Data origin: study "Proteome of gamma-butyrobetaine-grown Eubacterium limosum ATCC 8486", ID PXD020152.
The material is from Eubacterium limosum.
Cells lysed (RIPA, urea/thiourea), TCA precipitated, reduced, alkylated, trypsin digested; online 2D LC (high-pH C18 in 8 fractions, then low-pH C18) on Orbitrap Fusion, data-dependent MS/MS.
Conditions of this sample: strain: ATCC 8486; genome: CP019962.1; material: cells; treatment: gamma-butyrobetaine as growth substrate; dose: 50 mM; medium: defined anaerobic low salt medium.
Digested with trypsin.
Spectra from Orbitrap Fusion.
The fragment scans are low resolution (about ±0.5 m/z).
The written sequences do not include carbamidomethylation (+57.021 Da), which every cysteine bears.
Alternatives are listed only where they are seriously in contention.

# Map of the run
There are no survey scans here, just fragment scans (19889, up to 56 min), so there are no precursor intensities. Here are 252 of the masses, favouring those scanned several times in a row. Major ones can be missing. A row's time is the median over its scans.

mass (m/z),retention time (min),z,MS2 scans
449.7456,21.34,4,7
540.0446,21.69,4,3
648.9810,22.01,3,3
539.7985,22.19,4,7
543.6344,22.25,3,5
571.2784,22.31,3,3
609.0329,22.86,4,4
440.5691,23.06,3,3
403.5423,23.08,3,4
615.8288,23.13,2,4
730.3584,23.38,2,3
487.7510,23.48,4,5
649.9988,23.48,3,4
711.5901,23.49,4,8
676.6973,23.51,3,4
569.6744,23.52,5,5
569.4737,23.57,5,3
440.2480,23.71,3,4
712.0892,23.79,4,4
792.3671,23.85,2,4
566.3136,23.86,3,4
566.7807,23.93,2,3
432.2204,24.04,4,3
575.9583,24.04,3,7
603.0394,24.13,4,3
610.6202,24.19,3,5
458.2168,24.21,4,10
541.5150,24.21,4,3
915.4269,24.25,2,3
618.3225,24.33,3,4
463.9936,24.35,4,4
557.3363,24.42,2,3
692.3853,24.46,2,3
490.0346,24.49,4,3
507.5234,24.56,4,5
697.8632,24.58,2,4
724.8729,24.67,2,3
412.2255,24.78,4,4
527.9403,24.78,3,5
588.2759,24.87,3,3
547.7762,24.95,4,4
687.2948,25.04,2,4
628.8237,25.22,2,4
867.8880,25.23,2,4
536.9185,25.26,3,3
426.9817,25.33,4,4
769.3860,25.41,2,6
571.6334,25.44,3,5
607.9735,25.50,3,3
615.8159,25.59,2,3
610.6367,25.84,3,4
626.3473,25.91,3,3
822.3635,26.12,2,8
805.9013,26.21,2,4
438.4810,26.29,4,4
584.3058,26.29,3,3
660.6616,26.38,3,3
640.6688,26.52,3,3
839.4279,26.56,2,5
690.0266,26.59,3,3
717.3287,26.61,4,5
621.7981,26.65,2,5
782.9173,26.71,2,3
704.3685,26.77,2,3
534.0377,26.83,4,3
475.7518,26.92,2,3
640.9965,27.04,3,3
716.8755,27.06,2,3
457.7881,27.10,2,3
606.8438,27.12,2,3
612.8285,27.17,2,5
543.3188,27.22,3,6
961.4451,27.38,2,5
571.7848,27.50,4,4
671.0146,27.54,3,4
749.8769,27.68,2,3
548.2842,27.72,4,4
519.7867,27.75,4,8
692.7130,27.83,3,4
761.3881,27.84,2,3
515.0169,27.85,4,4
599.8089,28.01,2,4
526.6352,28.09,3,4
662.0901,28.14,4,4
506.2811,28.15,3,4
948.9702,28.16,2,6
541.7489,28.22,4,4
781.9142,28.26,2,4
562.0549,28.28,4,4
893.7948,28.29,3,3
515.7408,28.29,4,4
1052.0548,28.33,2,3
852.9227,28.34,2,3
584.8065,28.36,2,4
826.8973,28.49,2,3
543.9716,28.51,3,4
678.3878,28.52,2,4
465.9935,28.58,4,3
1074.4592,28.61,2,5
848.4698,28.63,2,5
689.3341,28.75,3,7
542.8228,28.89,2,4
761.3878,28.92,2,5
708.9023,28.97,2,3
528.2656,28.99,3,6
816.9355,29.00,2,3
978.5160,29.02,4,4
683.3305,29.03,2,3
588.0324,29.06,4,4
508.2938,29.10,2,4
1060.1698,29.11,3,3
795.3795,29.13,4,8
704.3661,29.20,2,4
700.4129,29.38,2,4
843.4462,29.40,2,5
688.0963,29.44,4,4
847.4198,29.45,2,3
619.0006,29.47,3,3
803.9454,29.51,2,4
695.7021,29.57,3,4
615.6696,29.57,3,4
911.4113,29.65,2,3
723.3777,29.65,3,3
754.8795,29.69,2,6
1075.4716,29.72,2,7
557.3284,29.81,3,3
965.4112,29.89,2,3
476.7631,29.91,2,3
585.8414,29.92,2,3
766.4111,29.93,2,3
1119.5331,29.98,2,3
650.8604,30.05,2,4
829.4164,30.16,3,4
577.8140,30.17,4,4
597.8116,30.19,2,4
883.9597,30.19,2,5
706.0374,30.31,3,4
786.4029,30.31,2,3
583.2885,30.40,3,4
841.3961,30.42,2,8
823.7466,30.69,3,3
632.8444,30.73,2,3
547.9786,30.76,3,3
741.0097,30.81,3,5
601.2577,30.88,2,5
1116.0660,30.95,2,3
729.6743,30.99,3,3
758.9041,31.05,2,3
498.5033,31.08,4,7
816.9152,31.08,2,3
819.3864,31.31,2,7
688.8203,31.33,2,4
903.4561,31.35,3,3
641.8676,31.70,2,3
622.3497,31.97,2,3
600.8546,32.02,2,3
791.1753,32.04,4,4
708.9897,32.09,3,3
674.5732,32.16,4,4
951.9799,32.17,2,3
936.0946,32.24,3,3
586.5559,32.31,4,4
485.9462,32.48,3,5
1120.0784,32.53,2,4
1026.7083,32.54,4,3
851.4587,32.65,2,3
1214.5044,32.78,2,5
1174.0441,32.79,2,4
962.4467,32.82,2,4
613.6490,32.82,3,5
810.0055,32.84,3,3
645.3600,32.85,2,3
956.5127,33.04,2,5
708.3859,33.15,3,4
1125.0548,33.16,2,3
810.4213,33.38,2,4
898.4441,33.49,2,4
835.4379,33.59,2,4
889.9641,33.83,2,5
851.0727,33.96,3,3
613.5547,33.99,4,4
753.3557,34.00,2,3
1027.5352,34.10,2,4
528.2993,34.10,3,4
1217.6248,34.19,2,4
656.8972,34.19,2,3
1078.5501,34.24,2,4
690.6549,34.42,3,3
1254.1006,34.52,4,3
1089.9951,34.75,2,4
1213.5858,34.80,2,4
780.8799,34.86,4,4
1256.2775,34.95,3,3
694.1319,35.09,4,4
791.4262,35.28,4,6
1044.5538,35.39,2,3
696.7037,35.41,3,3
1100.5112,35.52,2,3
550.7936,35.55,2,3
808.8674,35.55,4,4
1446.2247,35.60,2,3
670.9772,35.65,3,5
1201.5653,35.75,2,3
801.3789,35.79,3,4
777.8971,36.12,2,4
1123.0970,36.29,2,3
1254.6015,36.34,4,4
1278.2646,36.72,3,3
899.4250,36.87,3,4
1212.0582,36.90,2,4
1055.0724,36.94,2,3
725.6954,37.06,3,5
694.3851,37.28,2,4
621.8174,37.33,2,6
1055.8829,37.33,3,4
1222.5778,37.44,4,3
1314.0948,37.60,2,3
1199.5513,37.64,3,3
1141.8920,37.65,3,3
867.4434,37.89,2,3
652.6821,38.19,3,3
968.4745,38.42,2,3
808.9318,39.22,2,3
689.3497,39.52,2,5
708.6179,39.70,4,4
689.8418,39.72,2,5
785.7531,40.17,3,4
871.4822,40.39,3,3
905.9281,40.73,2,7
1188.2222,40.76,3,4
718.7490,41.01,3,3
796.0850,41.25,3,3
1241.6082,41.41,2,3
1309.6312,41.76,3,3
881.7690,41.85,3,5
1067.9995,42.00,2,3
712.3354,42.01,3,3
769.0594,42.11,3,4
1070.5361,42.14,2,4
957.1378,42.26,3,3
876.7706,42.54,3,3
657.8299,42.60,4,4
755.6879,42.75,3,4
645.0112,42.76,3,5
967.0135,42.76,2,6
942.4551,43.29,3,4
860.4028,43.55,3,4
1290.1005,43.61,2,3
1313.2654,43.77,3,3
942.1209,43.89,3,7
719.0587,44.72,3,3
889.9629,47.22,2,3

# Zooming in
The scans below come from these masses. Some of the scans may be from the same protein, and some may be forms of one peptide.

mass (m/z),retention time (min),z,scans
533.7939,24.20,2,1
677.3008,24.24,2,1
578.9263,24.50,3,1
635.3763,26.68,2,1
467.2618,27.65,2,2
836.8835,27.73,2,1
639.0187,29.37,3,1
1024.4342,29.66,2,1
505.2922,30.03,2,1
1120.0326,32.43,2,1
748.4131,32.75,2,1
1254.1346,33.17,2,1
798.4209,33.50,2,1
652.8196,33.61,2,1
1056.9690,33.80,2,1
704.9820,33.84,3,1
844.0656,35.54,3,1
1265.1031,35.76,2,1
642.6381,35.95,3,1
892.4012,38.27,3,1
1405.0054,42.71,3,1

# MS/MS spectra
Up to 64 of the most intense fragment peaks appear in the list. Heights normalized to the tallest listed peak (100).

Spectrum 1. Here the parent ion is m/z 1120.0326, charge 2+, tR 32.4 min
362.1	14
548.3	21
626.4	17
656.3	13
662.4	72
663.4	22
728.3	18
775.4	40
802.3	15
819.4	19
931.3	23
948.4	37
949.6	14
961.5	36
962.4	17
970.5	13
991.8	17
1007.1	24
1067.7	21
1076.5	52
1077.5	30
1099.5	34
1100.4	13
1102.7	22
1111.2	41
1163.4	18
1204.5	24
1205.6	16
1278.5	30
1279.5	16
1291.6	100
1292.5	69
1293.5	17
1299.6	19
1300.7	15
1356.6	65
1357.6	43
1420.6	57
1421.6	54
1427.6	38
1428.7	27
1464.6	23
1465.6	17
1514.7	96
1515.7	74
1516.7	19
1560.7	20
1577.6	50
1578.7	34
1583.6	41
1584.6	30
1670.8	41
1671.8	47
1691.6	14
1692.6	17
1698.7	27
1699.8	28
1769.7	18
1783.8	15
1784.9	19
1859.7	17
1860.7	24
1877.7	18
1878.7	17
Peptide call: LLNEADYESQDWINSVQSK
Posterior probability: 0.99
Close rivals: none
From: DUF6376 family protein (B2M23_13075, A0AAC9QUV8)
Explained peaks:
362.1: y3
548.3: y5
662.4: y6
775.4: y7
961.5: y8
1076.5: y9
1204.5: y10
1291.6: y11
1420.6: y12
1583.6: y13
1698.7: y14
1769.7: y15
1007.1: y17²⁺
656.3: b6
819.4: b7
948.4: b8
1163.4: b10
1278.5: b11
1464.6: b12
1577.6: b13
1691.6: b14
1877.7: b16
802.3: b7-NH3
931.3: b8-NH3
1560.7: b13-NH3
1111.2: prec-H2O²⁺
663.4: y6 iso1
949.6: b8 iso1
962.4: y8 iso1
1077.5: y9 iso1
1205.6: y10 iso1
1279.5: b11 iso1
1292.5: y11 iso1
1421.6: y12 iso1
1465.6: b12 iso1
1578.7: b13 iso1
1584.6: y13 iso1
1692.6: b14 iso1
1699.8: y14 iso1
1878.7: b16 iso1

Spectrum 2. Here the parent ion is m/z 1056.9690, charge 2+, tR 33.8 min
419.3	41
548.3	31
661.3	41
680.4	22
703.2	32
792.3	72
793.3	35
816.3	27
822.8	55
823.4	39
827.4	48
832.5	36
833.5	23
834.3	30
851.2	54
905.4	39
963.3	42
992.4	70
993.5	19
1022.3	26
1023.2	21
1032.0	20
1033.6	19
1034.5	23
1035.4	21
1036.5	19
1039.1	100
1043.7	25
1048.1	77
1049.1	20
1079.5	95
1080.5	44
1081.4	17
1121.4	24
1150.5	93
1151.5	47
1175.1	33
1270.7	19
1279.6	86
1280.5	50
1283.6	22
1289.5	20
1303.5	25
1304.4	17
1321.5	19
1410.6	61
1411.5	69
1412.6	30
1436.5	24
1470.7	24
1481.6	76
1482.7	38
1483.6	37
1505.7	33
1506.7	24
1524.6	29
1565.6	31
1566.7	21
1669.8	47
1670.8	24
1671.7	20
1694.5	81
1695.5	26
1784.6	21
Peptide call: AGEADGMAMEASSLMLEGSQK
Posterior probability: 0.99
Close rivals: none
From: DUF6376 family protein (B2M23_13075, A0AAC9QUV8)
Explained peaks:
419.3: y4
548.3: y5
661.3: y6
792.3: y7
905.4: y8
992.4: y9
1079.5: y10
1150.5: y11
1279.6: y12
1410.6: y13
1481.6: y14
1669.8: y16
703.2: b8
834.3: b9
963.3: b10
1034.5: b11
1121.4: b12
1321.5: b14
1565.6: b16
816.3: b9-H2O
1303.5: b14-H2O
1048.1: prec-H2O²⁺
793.3: y7 iso1
993.5: y9 iso1
1080.5: y10 iso1
1151.5: y11 iso1
1280.5: y12 iso1
1304.4: b14-H2O iso1
1482.7: y14 iso1
1566.7: b16 iso1
1670.8: y16 iso1

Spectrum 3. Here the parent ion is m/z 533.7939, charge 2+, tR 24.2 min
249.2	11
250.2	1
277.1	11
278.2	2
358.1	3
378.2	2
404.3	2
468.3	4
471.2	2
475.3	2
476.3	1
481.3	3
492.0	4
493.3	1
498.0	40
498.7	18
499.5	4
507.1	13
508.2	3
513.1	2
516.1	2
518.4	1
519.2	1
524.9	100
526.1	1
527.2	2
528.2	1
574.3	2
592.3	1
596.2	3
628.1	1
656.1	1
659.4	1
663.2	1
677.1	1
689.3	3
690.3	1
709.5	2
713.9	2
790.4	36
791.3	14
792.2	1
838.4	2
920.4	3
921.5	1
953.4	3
Peptide call: IYTDVATGVK
Posterior probability: 0.99
Close rivals: none
From: HAD family hydrolase (B2M23_04040, A0AAC9QSC1)
Explained peaks:
404.3: y4
475.3: y5
689.3: y7
790.4: y8
953.4: y9
277.1: b2
920.4: b9
468.3: y9-H2O²⁺
249.2: a2
524.9: prec-H2O²⁺
690.3: y7 iso1
791.3: y8 iso1
921.5: b9 iso1

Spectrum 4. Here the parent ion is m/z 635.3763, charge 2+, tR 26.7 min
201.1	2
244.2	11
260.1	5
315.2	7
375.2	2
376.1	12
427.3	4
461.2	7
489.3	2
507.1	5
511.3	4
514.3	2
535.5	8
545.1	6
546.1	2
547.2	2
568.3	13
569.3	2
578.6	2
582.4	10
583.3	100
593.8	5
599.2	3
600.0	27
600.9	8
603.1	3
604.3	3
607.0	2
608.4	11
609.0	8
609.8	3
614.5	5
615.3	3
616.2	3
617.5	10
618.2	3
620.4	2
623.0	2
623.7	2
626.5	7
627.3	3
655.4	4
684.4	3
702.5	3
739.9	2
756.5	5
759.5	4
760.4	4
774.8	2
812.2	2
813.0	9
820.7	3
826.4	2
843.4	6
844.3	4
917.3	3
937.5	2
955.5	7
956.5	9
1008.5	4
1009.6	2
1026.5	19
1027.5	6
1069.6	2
Peptide call: TVLLSTSGPVAPK
Posterior probability: 0.99
Close rivals: none
From: Sigma 54-interacting transcriptional regulator (PTZ04_18790, A0ABT5UTK5)
Explained peaks:
244.2: y2
315.2: y3
511.3: y5
568.3: y6
655.4: y7
756.5: y8
843.4: y9
956.5: y10
1069.6: y11
535.5: y11²⁺
201.1: b2
427.3: b4
514.3: b5
615.3: b6
702.5: b7
759.5: b8
955.5: b10
1026.5: b11
826.4: y9-NH3
684.4: b7-H2O
937.5: b10-H2O
1008.5: b11-H2O
626.5: prec-H2O²⁺
569.3: y6 iso1
844.3: y9 iso1
1009.6: b11-H2O iso1
1027.5: b11 iso1

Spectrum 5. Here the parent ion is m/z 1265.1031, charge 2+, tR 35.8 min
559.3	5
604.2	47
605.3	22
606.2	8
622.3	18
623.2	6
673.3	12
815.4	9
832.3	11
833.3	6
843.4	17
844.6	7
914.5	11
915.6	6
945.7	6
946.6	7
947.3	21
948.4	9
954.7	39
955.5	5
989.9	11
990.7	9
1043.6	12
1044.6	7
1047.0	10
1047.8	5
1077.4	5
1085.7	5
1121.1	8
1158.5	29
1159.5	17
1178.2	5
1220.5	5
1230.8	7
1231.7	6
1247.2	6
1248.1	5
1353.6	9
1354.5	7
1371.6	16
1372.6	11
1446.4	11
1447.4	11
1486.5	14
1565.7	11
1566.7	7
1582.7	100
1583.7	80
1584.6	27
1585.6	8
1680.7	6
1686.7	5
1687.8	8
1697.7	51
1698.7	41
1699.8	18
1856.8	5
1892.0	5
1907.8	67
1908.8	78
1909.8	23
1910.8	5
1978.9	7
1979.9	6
Peptide call: ECFNAPIDPNNVDEAGLNALIDK
Posterior probability: 0.99
Close rivals: none
From: DUF6376 family protein (B2M23_13075, A0AAC9QUV8)
Explained peaks:
559.3: y5
673.3: y6
843.4: y8
914.5: y9
1043.6: y10
1582.7: y15
1697.7: y16
1907.8: y18
954.7: y18²⁺
1978.9: y19
989.9: y19²⁺
1047.0: y20²⁺
622.3: b5
832.3: b7
947.3: b8
1486.5: b13
1686.7: b15
1856.8: b17
1565.7: y15-NH3
1680.7: y16-NH3
604.2: b5-H2O
815.4: b7-NH3
1158.5: b10 or y11
1353.6: y13-H2O or b12-H2O
1371.6: b12 or y13
605.3: b5-H2O iso1
623.2: b5 iso1
833.3: b7 iso1
844.6: y8 iso1
915.6: y9 iso1
948.4: b8 iso1
1044.6: y10 iso1
1566.7: y15-NH3 iso1
1583.7: y15 iso1
1698.7: y16 iso1
1908.8: y18 iso1
1979.9: y19 iso1

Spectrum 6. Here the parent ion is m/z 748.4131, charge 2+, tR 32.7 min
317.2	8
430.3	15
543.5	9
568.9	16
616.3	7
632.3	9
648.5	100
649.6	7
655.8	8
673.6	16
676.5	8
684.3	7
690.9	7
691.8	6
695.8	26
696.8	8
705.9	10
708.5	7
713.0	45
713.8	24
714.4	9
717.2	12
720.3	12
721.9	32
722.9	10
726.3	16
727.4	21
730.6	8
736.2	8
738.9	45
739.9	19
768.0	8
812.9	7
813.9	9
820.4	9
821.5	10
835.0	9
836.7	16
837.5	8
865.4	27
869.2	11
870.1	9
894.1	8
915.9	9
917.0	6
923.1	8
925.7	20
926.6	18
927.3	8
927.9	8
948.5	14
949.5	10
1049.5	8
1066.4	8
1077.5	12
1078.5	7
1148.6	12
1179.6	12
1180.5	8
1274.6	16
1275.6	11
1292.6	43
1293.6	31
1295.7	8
Peptide call: TVFAEQNYLLIGK
Posterior probability: 0.99
Close rivals: none
From: Sigma 54-interacting transcriptional regulator (PTZ04_18790, A0ABT5UTK5)
Explained peaks:
317.2: y3
430.3: y4
820.4: y7
948.5: y8
1077.5: y9
1148.6: y10
1295.7: y11
648.5: y11²⁺
1066.4: b9
1179.6: b10
1292.6: b11
1049.5: b9-NH3
1274.6: b11-H2O
738.9: prec-H2O²⁺
949.5: y8 iso1
1078.5: y9 iso1
1180.5: b10 iso1
1293.6: b11 iso1

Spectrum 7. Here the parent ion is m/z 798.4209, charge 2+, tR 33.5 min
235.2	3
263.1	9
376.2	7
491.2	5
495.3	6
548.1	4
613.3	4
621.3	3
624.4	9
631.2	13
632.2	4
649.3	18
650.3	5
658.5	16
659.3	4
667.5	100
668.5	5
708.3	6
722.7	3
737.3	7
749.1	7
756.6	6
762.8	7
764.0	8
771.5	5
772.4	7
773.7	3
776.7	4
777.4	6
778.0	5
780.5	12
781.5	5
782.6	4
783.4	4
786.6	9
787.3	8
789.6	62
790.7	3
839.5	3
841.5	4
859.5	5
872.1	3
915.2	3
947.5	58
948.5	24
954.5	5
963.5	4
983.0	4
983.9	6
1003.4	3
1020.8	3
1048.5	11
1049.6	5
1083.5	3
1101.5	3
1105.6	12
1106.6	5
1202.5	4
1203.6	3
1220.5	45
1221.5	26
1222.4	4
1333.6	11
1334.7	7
Peptide call: VYLN(+0.98)GTPLLENSFK
Posterior probability: 0.99
Close rivals: none
From: HAD family hydrolase (B2M23_04040, A0AAC9QSC1)
Explained peaks:
495.3: y4
624.4: y5
737.3: y6
947.5: y8
1048.5: y9
1105.6: y10
1220.5: y11
1333.6: y12
667.5: y12²⁺
263.1: b2
376.2: b3
491.2: b4
548.1: b5
649.3: b6
859.5: b8
1101.5: b10
1202.5: y11-H2O
658.5: y12-H2O²⁺
631.2: b6-H2O
841.5: b8-H2O
954.5: b9-H2O
1083.5: b10-H2O
235.2: a2
621.3: a6
789.6: prec-H2O²⁺
650.3: b6 iso1
948.5: y8 iso1
1049.6: y9 iso1
1106.6: y10 iso1
1221.5: y11 iso1
1334.7: y12 iso1

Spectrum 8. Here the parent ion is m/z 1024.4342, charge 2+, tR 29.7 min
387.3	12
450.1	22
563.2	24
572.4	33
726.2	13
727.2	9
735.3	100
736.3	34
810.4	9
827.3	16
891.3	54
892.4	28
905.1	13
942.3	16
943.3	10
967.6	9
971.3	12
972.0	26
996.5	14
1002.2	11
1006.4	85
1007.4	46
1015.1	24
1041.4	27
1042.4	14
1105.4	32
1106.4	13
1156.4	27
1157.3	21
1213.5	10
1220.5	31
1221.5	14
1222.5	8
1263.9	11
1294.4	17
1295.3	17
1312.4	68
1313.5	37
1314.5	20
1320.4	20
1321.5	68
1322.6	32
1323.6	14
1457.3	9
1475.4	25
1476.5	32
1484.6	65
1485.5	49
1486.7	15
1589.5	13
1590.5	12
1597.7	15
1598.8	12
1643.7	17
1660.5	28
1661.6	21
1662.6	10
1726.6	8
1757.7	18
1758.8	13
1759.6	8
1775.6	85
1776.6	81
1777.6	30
Peptide call: no reliable match

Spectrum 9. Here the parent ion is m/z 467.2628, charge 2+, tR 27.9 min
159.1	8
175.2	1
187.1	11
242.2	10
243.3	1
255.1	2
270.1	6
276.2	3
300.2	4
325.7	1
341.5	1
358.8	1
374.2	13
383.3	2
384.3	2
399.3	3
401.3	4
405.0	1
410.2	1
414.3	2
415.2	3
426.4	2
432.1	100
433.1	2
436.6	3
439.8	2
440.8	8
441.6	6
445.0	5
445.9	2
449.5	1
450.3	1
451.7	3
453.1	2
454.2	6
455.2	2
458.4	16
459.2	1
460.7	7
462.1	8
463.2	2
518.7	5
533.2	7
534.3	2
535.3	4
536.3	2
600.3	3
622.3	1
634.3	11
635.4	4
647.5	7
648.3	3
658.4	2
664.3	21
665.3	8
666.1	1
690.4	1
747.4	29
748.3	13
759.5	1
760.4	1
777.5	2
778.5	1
Peptide call: SVITAWTR
Posterior probability: 0.99
Close rivals: none
From: Alpha-amylase (PTZ04_00030, A0ABT5UI82)
Explained peaks:
276.2: y2
462.1: y3
533.2: y4
634.3: y5
747.4: y6
374.2: y6²⁺
187.1: b2
300.2: b3
401.3: b4
454.2: b5-H2O
458.4: prec-H2O²⁺
455.2: b5-H2O iso1
463.2: y3 iso1
534.3: y4 iso1
635.4: y5 iso1
748.3: y6 iso1

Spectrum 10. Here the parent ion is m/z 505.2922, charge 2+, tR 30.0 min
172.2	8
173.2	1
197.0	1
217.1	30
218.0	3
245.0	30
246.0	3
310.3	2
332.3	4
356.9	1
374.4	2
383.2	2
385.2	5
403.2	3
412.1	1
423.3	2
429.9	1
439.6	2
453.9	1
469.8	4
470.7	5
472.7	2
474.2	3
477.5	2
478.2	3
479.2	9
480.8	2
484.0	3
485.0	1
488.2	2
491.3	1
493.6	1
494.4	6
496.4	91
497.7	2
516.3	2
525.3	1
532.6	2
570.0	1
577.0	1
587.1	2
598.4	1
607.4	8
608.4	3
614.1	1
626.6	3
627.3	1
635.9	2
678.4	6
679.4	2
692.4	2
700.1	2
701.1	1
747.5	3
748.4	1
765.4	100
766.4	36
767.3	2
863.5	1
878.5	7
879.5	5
Peptide call: MLSAIALYK
Posterior probability: 0.99
Close rivals: none
From: DUF6376 family protein (B2M23_13075, A0AAC9QUV8)
Explained peaks:
423.3: y3
494.4: y4
607.4: y5
678.4: y6
765.4: y7
383.2: y7²⁺
878.5: y8
245.0: b2
332.3: b3
403.2: b4
747.5: y7-H2O
385.2: b4-H2O
217.1: a2
496.4: prec-H2O²⁺
608.4: y5 iso1
679.4: y6 iso1
766.4: y7 iso1

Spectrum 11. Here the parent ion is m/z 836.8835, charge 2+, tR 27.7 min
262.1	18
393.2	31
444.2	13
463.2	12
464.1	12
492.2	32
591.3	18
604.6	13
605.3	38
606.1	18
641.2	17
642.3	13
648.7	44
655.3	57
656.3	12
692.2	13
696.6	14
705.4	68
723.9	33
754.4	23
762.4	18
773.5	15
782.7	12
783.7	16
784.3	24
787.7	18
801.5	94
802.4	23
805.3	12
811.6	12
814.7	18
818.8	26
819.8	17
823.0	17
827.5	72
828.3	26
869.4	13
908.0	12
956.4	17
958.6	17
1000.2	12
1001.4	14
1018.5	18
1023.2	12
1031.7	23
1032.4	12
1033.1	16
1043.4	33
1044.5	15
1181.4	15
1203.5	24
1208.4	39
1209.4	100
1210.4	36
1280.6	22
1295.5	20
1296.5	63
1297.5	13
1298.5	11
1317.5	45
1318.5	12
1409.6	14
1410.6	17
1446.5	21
Peptide call: ILENCSSDVYVMDK
Posterior probability: 0.99
Close rivals: none
From: Sigma 54-interacting transcriptional regulator (PTZ04_18790, A0ABT5UTK5)
Explained peaks:
262.1: y2
393.2: y3
492.2: y4
655.3: y5
754.4: y6
869.4: y7
956.4: y8
1043.4: y9
1203.5: y10
1317.5: y11
1446.5: y12
723.9: y12²⁺
1018.5: b9
1181.4: b10
1280.6: b11
1001.4: b9-NH3
827.5: prec-H2O²⁺
656.3: y5 iso1
1044.5: y9 iso1
1318.5: y11 iso1

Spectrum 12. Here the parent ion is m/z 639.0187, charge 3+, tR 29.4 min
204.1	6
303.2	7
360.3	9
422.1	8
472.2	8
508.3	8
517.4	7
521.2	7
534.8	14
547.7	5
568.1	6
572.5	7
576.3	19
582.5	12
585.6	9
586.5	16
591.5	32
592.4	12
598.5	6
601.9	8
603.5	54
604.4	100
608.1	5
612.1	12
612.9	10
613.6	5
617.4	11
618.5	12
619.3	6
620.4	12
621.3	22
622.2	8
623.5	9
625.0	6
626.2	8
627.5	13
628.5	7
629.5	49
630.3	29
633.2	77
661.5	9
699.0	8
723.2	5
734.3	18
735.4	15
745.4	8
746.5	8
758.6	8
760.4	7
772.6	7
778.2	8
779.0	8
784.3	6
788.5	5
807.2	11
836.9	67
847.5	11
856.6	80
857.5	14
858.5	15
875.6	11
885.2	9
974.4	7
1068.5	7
Peptide call: KVSESDVPILLTGESGVGK
Posterior probability: 0.99
Close rivals: none
From: Sigma 54-interacting transcriptional regulator (PTZ04_18790, A0ABT5UTK5)
Explained peaks:
204.1: y2
303.2: y3
360.3: y4
576.3: y6
734.3: y8
847.5: y9
745.4: b7
422.1: b8²⁺
1068.5: b10
534.8: b10²⁺
591.5: b11²⁺
807.2: b16²⁺
856.6: b17²⁺
582.5: b11-H2O²⁺
661.5: b13-H2O²⁺
885.2: b18²⁺ or y18-H2O²⁺

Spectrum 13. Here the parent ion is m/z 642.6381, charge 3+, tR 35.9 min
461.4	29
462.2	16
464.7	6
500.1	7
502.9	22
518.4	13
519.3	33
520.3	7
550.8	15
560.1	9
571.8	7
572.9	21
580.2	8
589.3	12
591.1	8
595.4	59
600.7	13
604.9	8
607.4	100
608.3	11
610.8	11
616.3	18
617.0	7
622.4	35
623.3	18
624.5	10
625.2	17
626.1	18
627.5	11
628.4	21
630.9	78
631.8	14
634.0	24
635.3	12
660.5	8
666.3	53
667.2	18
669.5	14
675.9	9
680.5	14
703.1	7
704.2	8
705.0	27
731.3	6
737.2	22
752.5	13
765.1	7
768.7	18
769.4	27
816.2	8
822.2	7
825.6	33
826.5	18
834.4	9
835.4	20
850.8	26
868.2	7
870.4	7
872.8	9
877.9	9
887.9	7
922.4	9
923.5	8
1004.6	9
Peptide call: GIFAEASNTINAAFDDNR
Posterior probability: 0.90
Close rivals: none
From: serine-type D-Ala-D-Ala carboxypeptidase (PTZ04_06015, A0ABT5UMZ6)
Explained peaks:
519.3: y4
666.3: y5
737.2: y6
922.4: y8
626.1: y11²⁺
669.5: y12²⁺
705.0: y13²⁺
769.4: y14²⁺
589.3: b6
1004.6: b10
502.9: b10²⁺
595.4: b12²⁺
630.9: b13²⁺
617.0: y11-H2O²⁺
518.4: y9²⁺ or b5
520.3: y4 iso1
667.2: y5 iso1

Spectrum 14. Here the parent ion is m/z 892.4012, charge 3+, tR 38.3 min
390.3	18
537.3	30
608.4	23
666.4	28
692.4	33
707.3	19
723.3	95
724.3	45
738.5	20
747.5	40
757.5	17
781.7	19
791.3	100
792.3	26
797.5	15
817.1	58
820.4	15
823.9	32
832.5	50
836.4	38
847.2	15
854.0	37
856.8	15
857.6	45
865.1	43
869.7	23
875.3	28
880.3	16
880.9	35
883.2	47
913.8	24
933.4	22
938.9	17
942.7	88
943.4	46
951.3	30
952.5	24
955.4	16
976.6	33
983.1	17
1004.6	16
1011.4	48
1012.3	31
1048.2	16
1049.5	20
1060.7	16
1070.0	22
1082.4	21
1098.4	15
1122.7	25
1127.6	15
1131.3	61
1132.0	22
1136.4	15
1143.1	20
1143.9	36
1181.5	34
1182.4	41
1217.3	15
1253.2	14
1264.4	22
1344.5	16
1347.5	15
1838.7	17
Peptide call: GADGIYDVGYAVYDTYDLGEFDQK via the M+1 peak
Posterior probability: 0.99
Close rivals: none
From: Alpha-amylase (PTZ04_00030, A0ABT5UI82)
Explained peaks:
390.3: y3
537.3: y4
666.4: y5
723.3: y6
836.4: y7
951.3: y8
608.4: y10²⁺
747.5: y12²⁺
832.5: y14²⁺
913.8: y15²⁺
942.7: y16²⁺
1049.5: y18²⁺
1131.3: y19²⁺
692.4: b7
791.3: b8
1011.4: b10
1082.4: b11
1181.5: b12
1344.5: b13
1838.7: b17
976.6: b18²⁺
1143.1: b21²⁺
738.5: y12-H2O²⁺
983.1: y17-H2O²⁺
1060.7: b20-H2O²⁺
820.4: a9
933.4: y8-H2O or y16-H2O²⁺
1264.4: b23²⁺ or y22-H2O²⁺
724.3: y6 iso1
792.3: b8 iso1
1012.3: b10 iso1

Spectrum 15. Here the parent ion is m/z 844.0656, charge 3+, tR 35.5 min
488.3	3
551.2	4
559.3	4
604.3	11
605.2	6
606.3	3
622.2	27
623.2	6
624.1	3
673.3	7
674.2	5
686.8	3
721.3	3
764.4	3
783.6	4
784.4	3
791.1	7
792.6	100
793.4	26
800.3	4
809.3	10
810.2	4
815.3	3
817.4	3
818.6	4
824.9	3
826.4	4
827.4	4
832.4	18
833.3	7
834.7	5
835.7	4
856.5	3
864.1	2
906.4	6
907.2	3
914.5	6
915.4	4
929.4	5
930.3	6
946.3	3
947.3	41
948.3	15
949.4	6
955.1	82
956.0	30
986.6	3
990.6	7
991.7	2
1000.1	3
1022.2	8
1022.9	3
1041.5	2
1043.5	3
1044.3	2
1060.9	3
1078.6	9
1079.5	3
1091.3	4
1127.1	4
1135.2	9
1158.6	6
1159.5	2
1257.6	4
Compared with scan 5, the neutral mass is about 0.98 Da heavier. Shared peaks include that scan's b5, b7, b8, y5, y6, y9, y10 and y18²⁺.
Peptide call: ECFNAPIDPN(+0.98)NVDEAGLNALIDK
Posterior probability: 0.60
Close rivals: ECFNAPIDPNN(+0.98)VDEAGLNALIDK, probability 0.35
From: DUF6376 family protein (B2M23_13075, A0AAC9QUV8)
Explained peaks (top candidate):
488.3: y4
559.3: y5
673.3: y6
914.5: y9
1043.5: y10
1158.6: y11
1257.6: y12
792.6: y15²⁺
906.4: y17²⁺
955.1: y18²⁺
990.6: y19²⁺
551.2: b4
622.2: b5
832.4: b7
947.3: b8
809.3: b14²⁺
1078.6: b20²⁺
1135.2: b21²⁺
604.3: b5-H2O
930.3: b8-NH3
623.2: b5 iso1
833.3: b7 iso1
915.4: y9 iso1
948.3: b8 iso1

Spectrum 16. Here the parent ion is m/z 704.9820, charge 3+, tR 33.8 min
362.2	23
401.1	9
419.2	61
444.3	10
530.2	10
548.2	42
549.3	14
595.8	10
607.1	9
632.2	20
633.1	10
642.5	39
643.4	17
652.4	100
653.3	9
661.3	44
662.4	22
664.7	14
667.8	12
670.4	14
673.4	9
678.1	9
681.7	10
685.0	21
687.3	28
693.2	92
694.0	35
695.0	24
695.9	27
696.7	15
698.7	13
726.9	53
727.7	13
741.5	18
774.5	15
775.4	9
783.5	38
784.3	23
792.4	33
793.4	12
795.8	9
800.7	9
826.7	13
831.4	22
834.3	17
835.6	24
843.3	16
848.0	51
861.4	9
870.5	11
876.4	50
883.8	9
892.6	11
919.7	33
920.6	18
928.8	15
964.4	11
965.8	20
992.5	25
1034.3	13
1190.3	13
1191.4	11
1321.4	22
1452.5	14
Same neutral mass as scan 2, at another charge and at about the same time. Recurring here: scan 2's b9, b11, b14, y4, y5, y6, y7 and y9.
Peptide call: AGEADGMAMEASSLMLEGSQK
Posterior probability: 0.99
Close rivals: none
From: DUF6376 family protein (B2M23_13075, A0AAC9QUV8)
Explained peaks:
362.2: y3
419.2: y4
548.2: y5
661.3: y6
792.4: y7
992.5: y9
741.5: y14²⁺
835.6: y16²⁺
632.2: b7
834.3: b9
1034.3: b11
1321.4: b14
1452.5: b15
726.9: b15²⁺
783.5: b16²⁺
848.0: b17²⁺
876.4: b18²⁺
919.7: b19²⁺
530.2: y5-H2O
595.8: b13-H2O²⁺
652.4: b14-H2O²⁺
549.3: y5 iso1
633.1: b7 iso1
662.4: y6 iso1
793.4: y7 iso1

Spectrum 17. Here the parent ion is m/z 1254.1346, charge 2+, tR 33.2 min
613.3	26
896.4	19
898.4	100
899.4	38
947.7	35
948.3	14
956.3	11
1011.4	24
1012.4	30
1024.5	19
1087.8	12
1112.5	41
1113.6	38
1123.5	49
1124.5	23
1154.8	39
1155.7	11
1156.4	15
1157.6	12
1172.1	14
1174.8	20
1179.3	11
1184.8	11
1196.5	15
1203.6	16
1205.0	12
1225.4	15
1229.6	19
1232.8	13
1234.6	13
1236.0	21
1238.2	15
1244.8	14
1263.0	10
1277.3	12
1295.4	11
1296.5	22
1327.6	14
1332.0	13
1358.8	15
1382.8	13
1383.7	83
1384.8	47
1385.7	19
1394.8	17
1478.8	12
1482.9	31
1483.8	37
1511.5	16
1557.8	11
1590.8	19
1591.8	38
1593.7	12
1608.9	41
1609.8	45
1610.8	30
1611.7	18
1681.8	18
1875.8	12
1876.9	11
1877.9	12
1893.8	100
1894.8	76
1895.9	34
Peptide call: VVGDIEPDAQVGTLTIYEGTDSVK via the M+1 peak
Posterior probability: 0.99
Close rivals: none
From: serine-type D-Ala-D-Ala carboxypeptidase (PTZ04_06015, A0ABT5UMZ6)
Explained peaks:
898.4: y8
1011.4: y9
1112.5: y10
1383.7: y13
1482.9: y14
1610.8: y15
1681.8: y16
1893.8: y18
947.7: y18²⁺
1154.8: y22²⁺
613.3: b6
896.4: b9
1024.5: b10
1123.5: b11
1394.8: b14
1608.9: b16
1478.8: b15-NH3
1590.8: b16-H2O
1244.8: prec-H2O²⁺
899.4: y8 iso1
1124.5: b11 iso1
1384.8: y13 iso1
1609.8: b16 iso1
1611.7: y15 iso1
1894.8: y18 iso1

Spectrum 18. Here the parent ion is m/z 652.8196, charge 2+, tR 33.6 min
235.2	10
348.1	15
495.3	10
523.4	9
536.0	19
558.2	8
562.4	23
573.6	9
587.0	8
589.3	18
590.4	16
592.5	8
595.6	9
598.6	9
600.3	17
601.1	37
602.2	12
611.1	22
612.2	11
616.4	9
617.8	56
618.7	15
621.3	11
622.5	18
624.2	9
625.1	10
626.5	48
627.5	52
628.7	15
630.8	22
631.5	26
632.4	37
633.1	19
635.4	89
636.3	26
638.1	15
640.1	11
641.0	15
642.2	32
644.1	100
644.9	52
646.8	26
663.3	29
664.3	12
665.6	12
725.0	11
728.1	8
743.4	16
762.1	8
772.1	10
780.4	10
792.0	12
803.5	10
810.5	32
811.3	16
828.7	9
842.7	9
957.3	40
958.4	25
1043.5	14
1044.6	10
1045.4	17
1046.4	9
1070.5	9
Peptide call: SFIFFTNN(+0.98)ASR
Posterior probability: 0.55
Close rivals: SFIFFTN(+0.98)NASR, probability 0.40
From: HAD family hydrolase (B2M23_04040, A0AAC9QSC1)
Explained peaks (top candidate):
562.4: y5
663.3: y6
810.5: y7
957.3: y8
1070.5: y9
536.0: y9²⁺
235.2: b2
348.1: b3
495.3: b4
642.2: b5
743.4: b6
1043.5: b9
624.2: b5-H2O
644.1: prec-H2O²⁺
664.3: y6 iso1
811.3: y7 iso1
958.4: y8 iso1
1044.6: b9 iso1

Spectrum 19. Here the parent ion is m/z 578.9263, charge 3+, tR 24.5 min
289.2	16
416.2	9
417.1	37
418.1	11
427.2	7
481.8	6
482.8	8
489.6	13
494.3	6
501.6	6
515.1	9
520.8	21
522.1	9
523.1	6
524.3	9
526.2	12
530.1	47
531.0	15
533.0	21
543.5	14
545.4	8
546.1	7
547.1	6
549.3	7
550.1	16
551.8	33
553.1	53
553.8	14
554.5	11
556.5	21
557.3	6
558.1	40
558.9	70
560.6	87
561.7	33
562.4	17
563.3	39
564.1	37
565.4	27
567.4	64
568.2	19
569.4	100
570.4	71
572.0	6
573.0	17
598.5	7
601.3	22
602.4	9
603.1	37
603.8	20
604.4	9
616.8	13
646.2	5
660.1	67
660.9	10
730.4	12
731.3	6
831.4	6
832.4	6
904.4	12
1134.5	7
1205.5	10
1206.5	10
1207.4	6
Peptide call: IGADECEETEAIQNR
Posterior probability: 0.90
Close rivals: none
From: Alpha-amylase (PTZ04_00030, A0ABT5UI82)
Explained peaks:
289.2: y2
417.1: y3
530.1: y4
601.3: y5
730.4: y6
831.4: y7
416.2: y7²⁺
545.4: y9²⁺
646.2: b6
904.4: b8
1134.5: b10
567.4: b10²⁺
1205.5: b11
603.1: b11²⁺
660.1: b12²⁺
494.3: b9-H2O²⁺
558.9: b10-H2O²⁺
573.0: prec-H2O³⁺
418.1: y3 iso1
531.0: y4 iso1
602.4: y5 iso1
731.3: y6 iso1

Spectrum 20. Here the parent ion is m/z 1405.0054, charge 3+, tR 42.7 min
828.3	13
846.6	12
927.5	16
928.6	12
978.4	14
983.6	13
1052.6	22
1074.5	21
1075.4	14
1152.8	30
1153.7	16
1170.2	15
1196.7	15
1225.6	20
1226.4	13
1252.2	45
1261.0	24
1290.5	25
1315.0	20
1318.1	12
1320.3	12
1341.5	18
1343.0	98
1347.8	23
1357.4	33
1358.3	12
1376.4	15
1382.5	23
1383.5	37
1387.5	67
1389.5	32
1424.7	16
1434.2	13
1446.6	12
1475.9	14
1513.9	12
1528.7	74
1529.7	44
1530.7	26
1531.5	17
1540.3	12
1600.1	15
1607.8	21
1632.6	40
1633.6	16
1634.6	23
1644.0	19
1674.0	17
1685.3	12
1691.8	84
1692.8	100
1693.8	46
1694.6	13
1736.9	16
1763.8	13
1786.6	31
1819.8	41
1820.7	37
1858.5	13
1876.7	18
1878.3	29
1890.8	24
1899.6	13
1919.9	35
Peptide call: no peptide assigned

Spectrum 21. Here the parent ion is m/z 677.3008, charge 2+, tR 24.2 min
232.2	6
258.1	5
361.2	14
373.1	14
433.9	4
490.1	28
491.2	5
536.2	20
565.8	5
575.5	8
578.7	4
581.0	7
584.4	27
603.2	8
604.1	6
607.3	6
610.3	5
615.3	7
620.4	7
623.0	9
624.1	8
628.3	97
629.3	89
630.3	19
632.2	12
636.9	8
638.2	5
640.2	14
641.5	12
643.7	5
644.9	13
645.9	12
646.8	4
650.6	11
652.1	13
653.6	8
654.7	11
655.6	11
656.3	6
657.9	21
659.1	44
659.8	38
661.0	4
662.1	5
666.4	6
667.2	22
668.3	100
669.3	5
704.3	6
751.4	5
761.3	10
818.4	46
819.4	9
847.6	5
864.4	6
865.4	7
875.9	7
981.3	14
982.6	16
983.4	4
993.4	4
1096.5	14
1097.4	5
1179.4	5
Peptide call: DAADYGGTIEEGR
Posterior probability: 0.99
Close rivals: none
From: serine-type D-Ala-D-Ala carboxypeptidase (PTZ04_06015, A0ABT5UMZ6)
Explained peaks:
232.2: y2
361.2: y3
490.1: y4
603.2: y5
704.3: y6
761.3: y7
818.4: y8
981.3: y9
1096.5: y10
584.4: y11²⁺
258.1: b3
373.1: b4
536.2: b5
864.4: b9
993.4: b10
1179.4: b12
632.2: b7-H2O
668.3: prec-H2O²⁺
819.4: y8 iso1
1097.4: y10 iso1

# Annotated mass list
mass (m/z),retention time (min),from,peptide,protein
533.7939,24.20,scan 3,IYTDVATGVK,HAD family hydrolase (A0AAC9QSC1)
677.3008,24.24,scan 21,DAADYGGTIEEGR,serine-type D-Ala-D-Ala carboxypeptidase (A0ABT5UMZ6)
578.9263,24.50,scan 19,IGADECEETEAIQNR,Alpha-amylase (A0ABT5UI82)
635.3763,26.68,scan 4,TVLLSTSGPVAPK,Sigma 54-interacting transcriptional regulator (A0ABT5UTK5)
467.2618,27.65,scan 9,SVITAWTR,Alpha-amylase (A0ABT5UI82)
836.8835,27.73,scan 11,ILENCSSDVYVMDK,Sigma 54-interacting transcriptional regulator (A0ABT5UTK5)
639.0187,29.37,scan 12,KVSESDVPILLTGESGVGK,Sigma 54-interacting transcriptional regulator (A0ABT5UTK5)
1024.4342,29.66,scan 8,unlabelled,-
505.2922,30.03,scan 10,MLSAIALYK,DUF6376 family protein (A0AAC9QUV8)
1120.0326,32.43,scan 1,LLNEADYESQDWINSVQSK,DUF6376 family protein (A0AAC9QUV8)
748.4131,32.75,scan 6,TVFAEQNYLLIGK,Sigma 54-interacting transcriptional regulator (A0ABT5UTK5)
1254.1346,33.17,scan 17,VVGDIEPDAQVGTLTIYEGTDSVK via the M+1 peak,serine-type D-Ala-D-Ala carboxypeptidase (A0ABT5UMZ6)
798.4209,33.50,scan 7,VYLN(+0.98)GTPLLENSFK,HAD family hydrolase (A0AAC9QSC1)
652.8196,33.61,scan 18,SFIFFTNN(+0.98)ASR (site uncertain),HAD family hydrolase (A0AAC9QSC1)
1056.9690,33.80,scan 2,AGEADGMAMEASSLMLEGSQK,DUF6376 family protein (A0AAC9QUV8)
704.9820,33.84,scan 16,AGEADGMAMEASSLMLEGSQK,DUF6376 family protein (A0AAC9QUV8)
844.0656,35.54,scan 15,ECFNAPIDPN(+0.98)NVDEAGLNALIDK (site uncertain),DUF6376 family protein (A0AAC9QUV8)
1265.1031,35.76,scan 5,ECFNAPIDPNNVDEAGLNALIDK,DUF6376 family protein (A0AAC9QUV8)
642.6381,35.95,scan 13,GIFAEASNTINAAFDDNR,serine-type D-Ala-D-Ala carboxypeptidase (A0ABT5UMZ6)
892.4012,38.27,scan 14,GADGIYDVGYAVYDTYDLGEFDQK via the M+1 peak,Alpha-amylase (A0ABT5UI82)
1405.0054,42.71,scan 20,unlabelled,-

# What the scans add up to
- Scans 1, 2, 5, 10, 15 and 16: 4 peptides of DUF6376 family protein (B2M23_13075, A0AAC9QUV8). These scans cover residues 53-71 and 105-157 of its 164 residues.
- Scans 3, 7 and 18: 3 peptides of HAD family hydrolase (B2M23_04040, A0AAC9QSC1). These scans cover residues 46-56, 97-110 and 216-225 of its 264 residues.
- Scans 4, 6, 11 and 12: 4 peptides of Sigma 54-interacting transcriptional regulator (PTZ04_18790, A0ABT5UTK5). These scans cover residues 29-42, 91-103, 183-201 and 394-406 of its 477 residues.
- Scans 9, 14 and 19: 3 peptides of Alpha-amylase (PTZ04_00030, A0ABT5UI82). These scans cover residues 47-70, 107-121 and 133-140 of its 490 residues.
- Scans 13, 17 and 21: 3 peptides of serine-type D-Ala-D-Ala carboxypeptidase (PTZ04_06015, A0ABT5UMZ6). These scans cover residues 230-242, 289-306 and 373-396 of its 543 residues.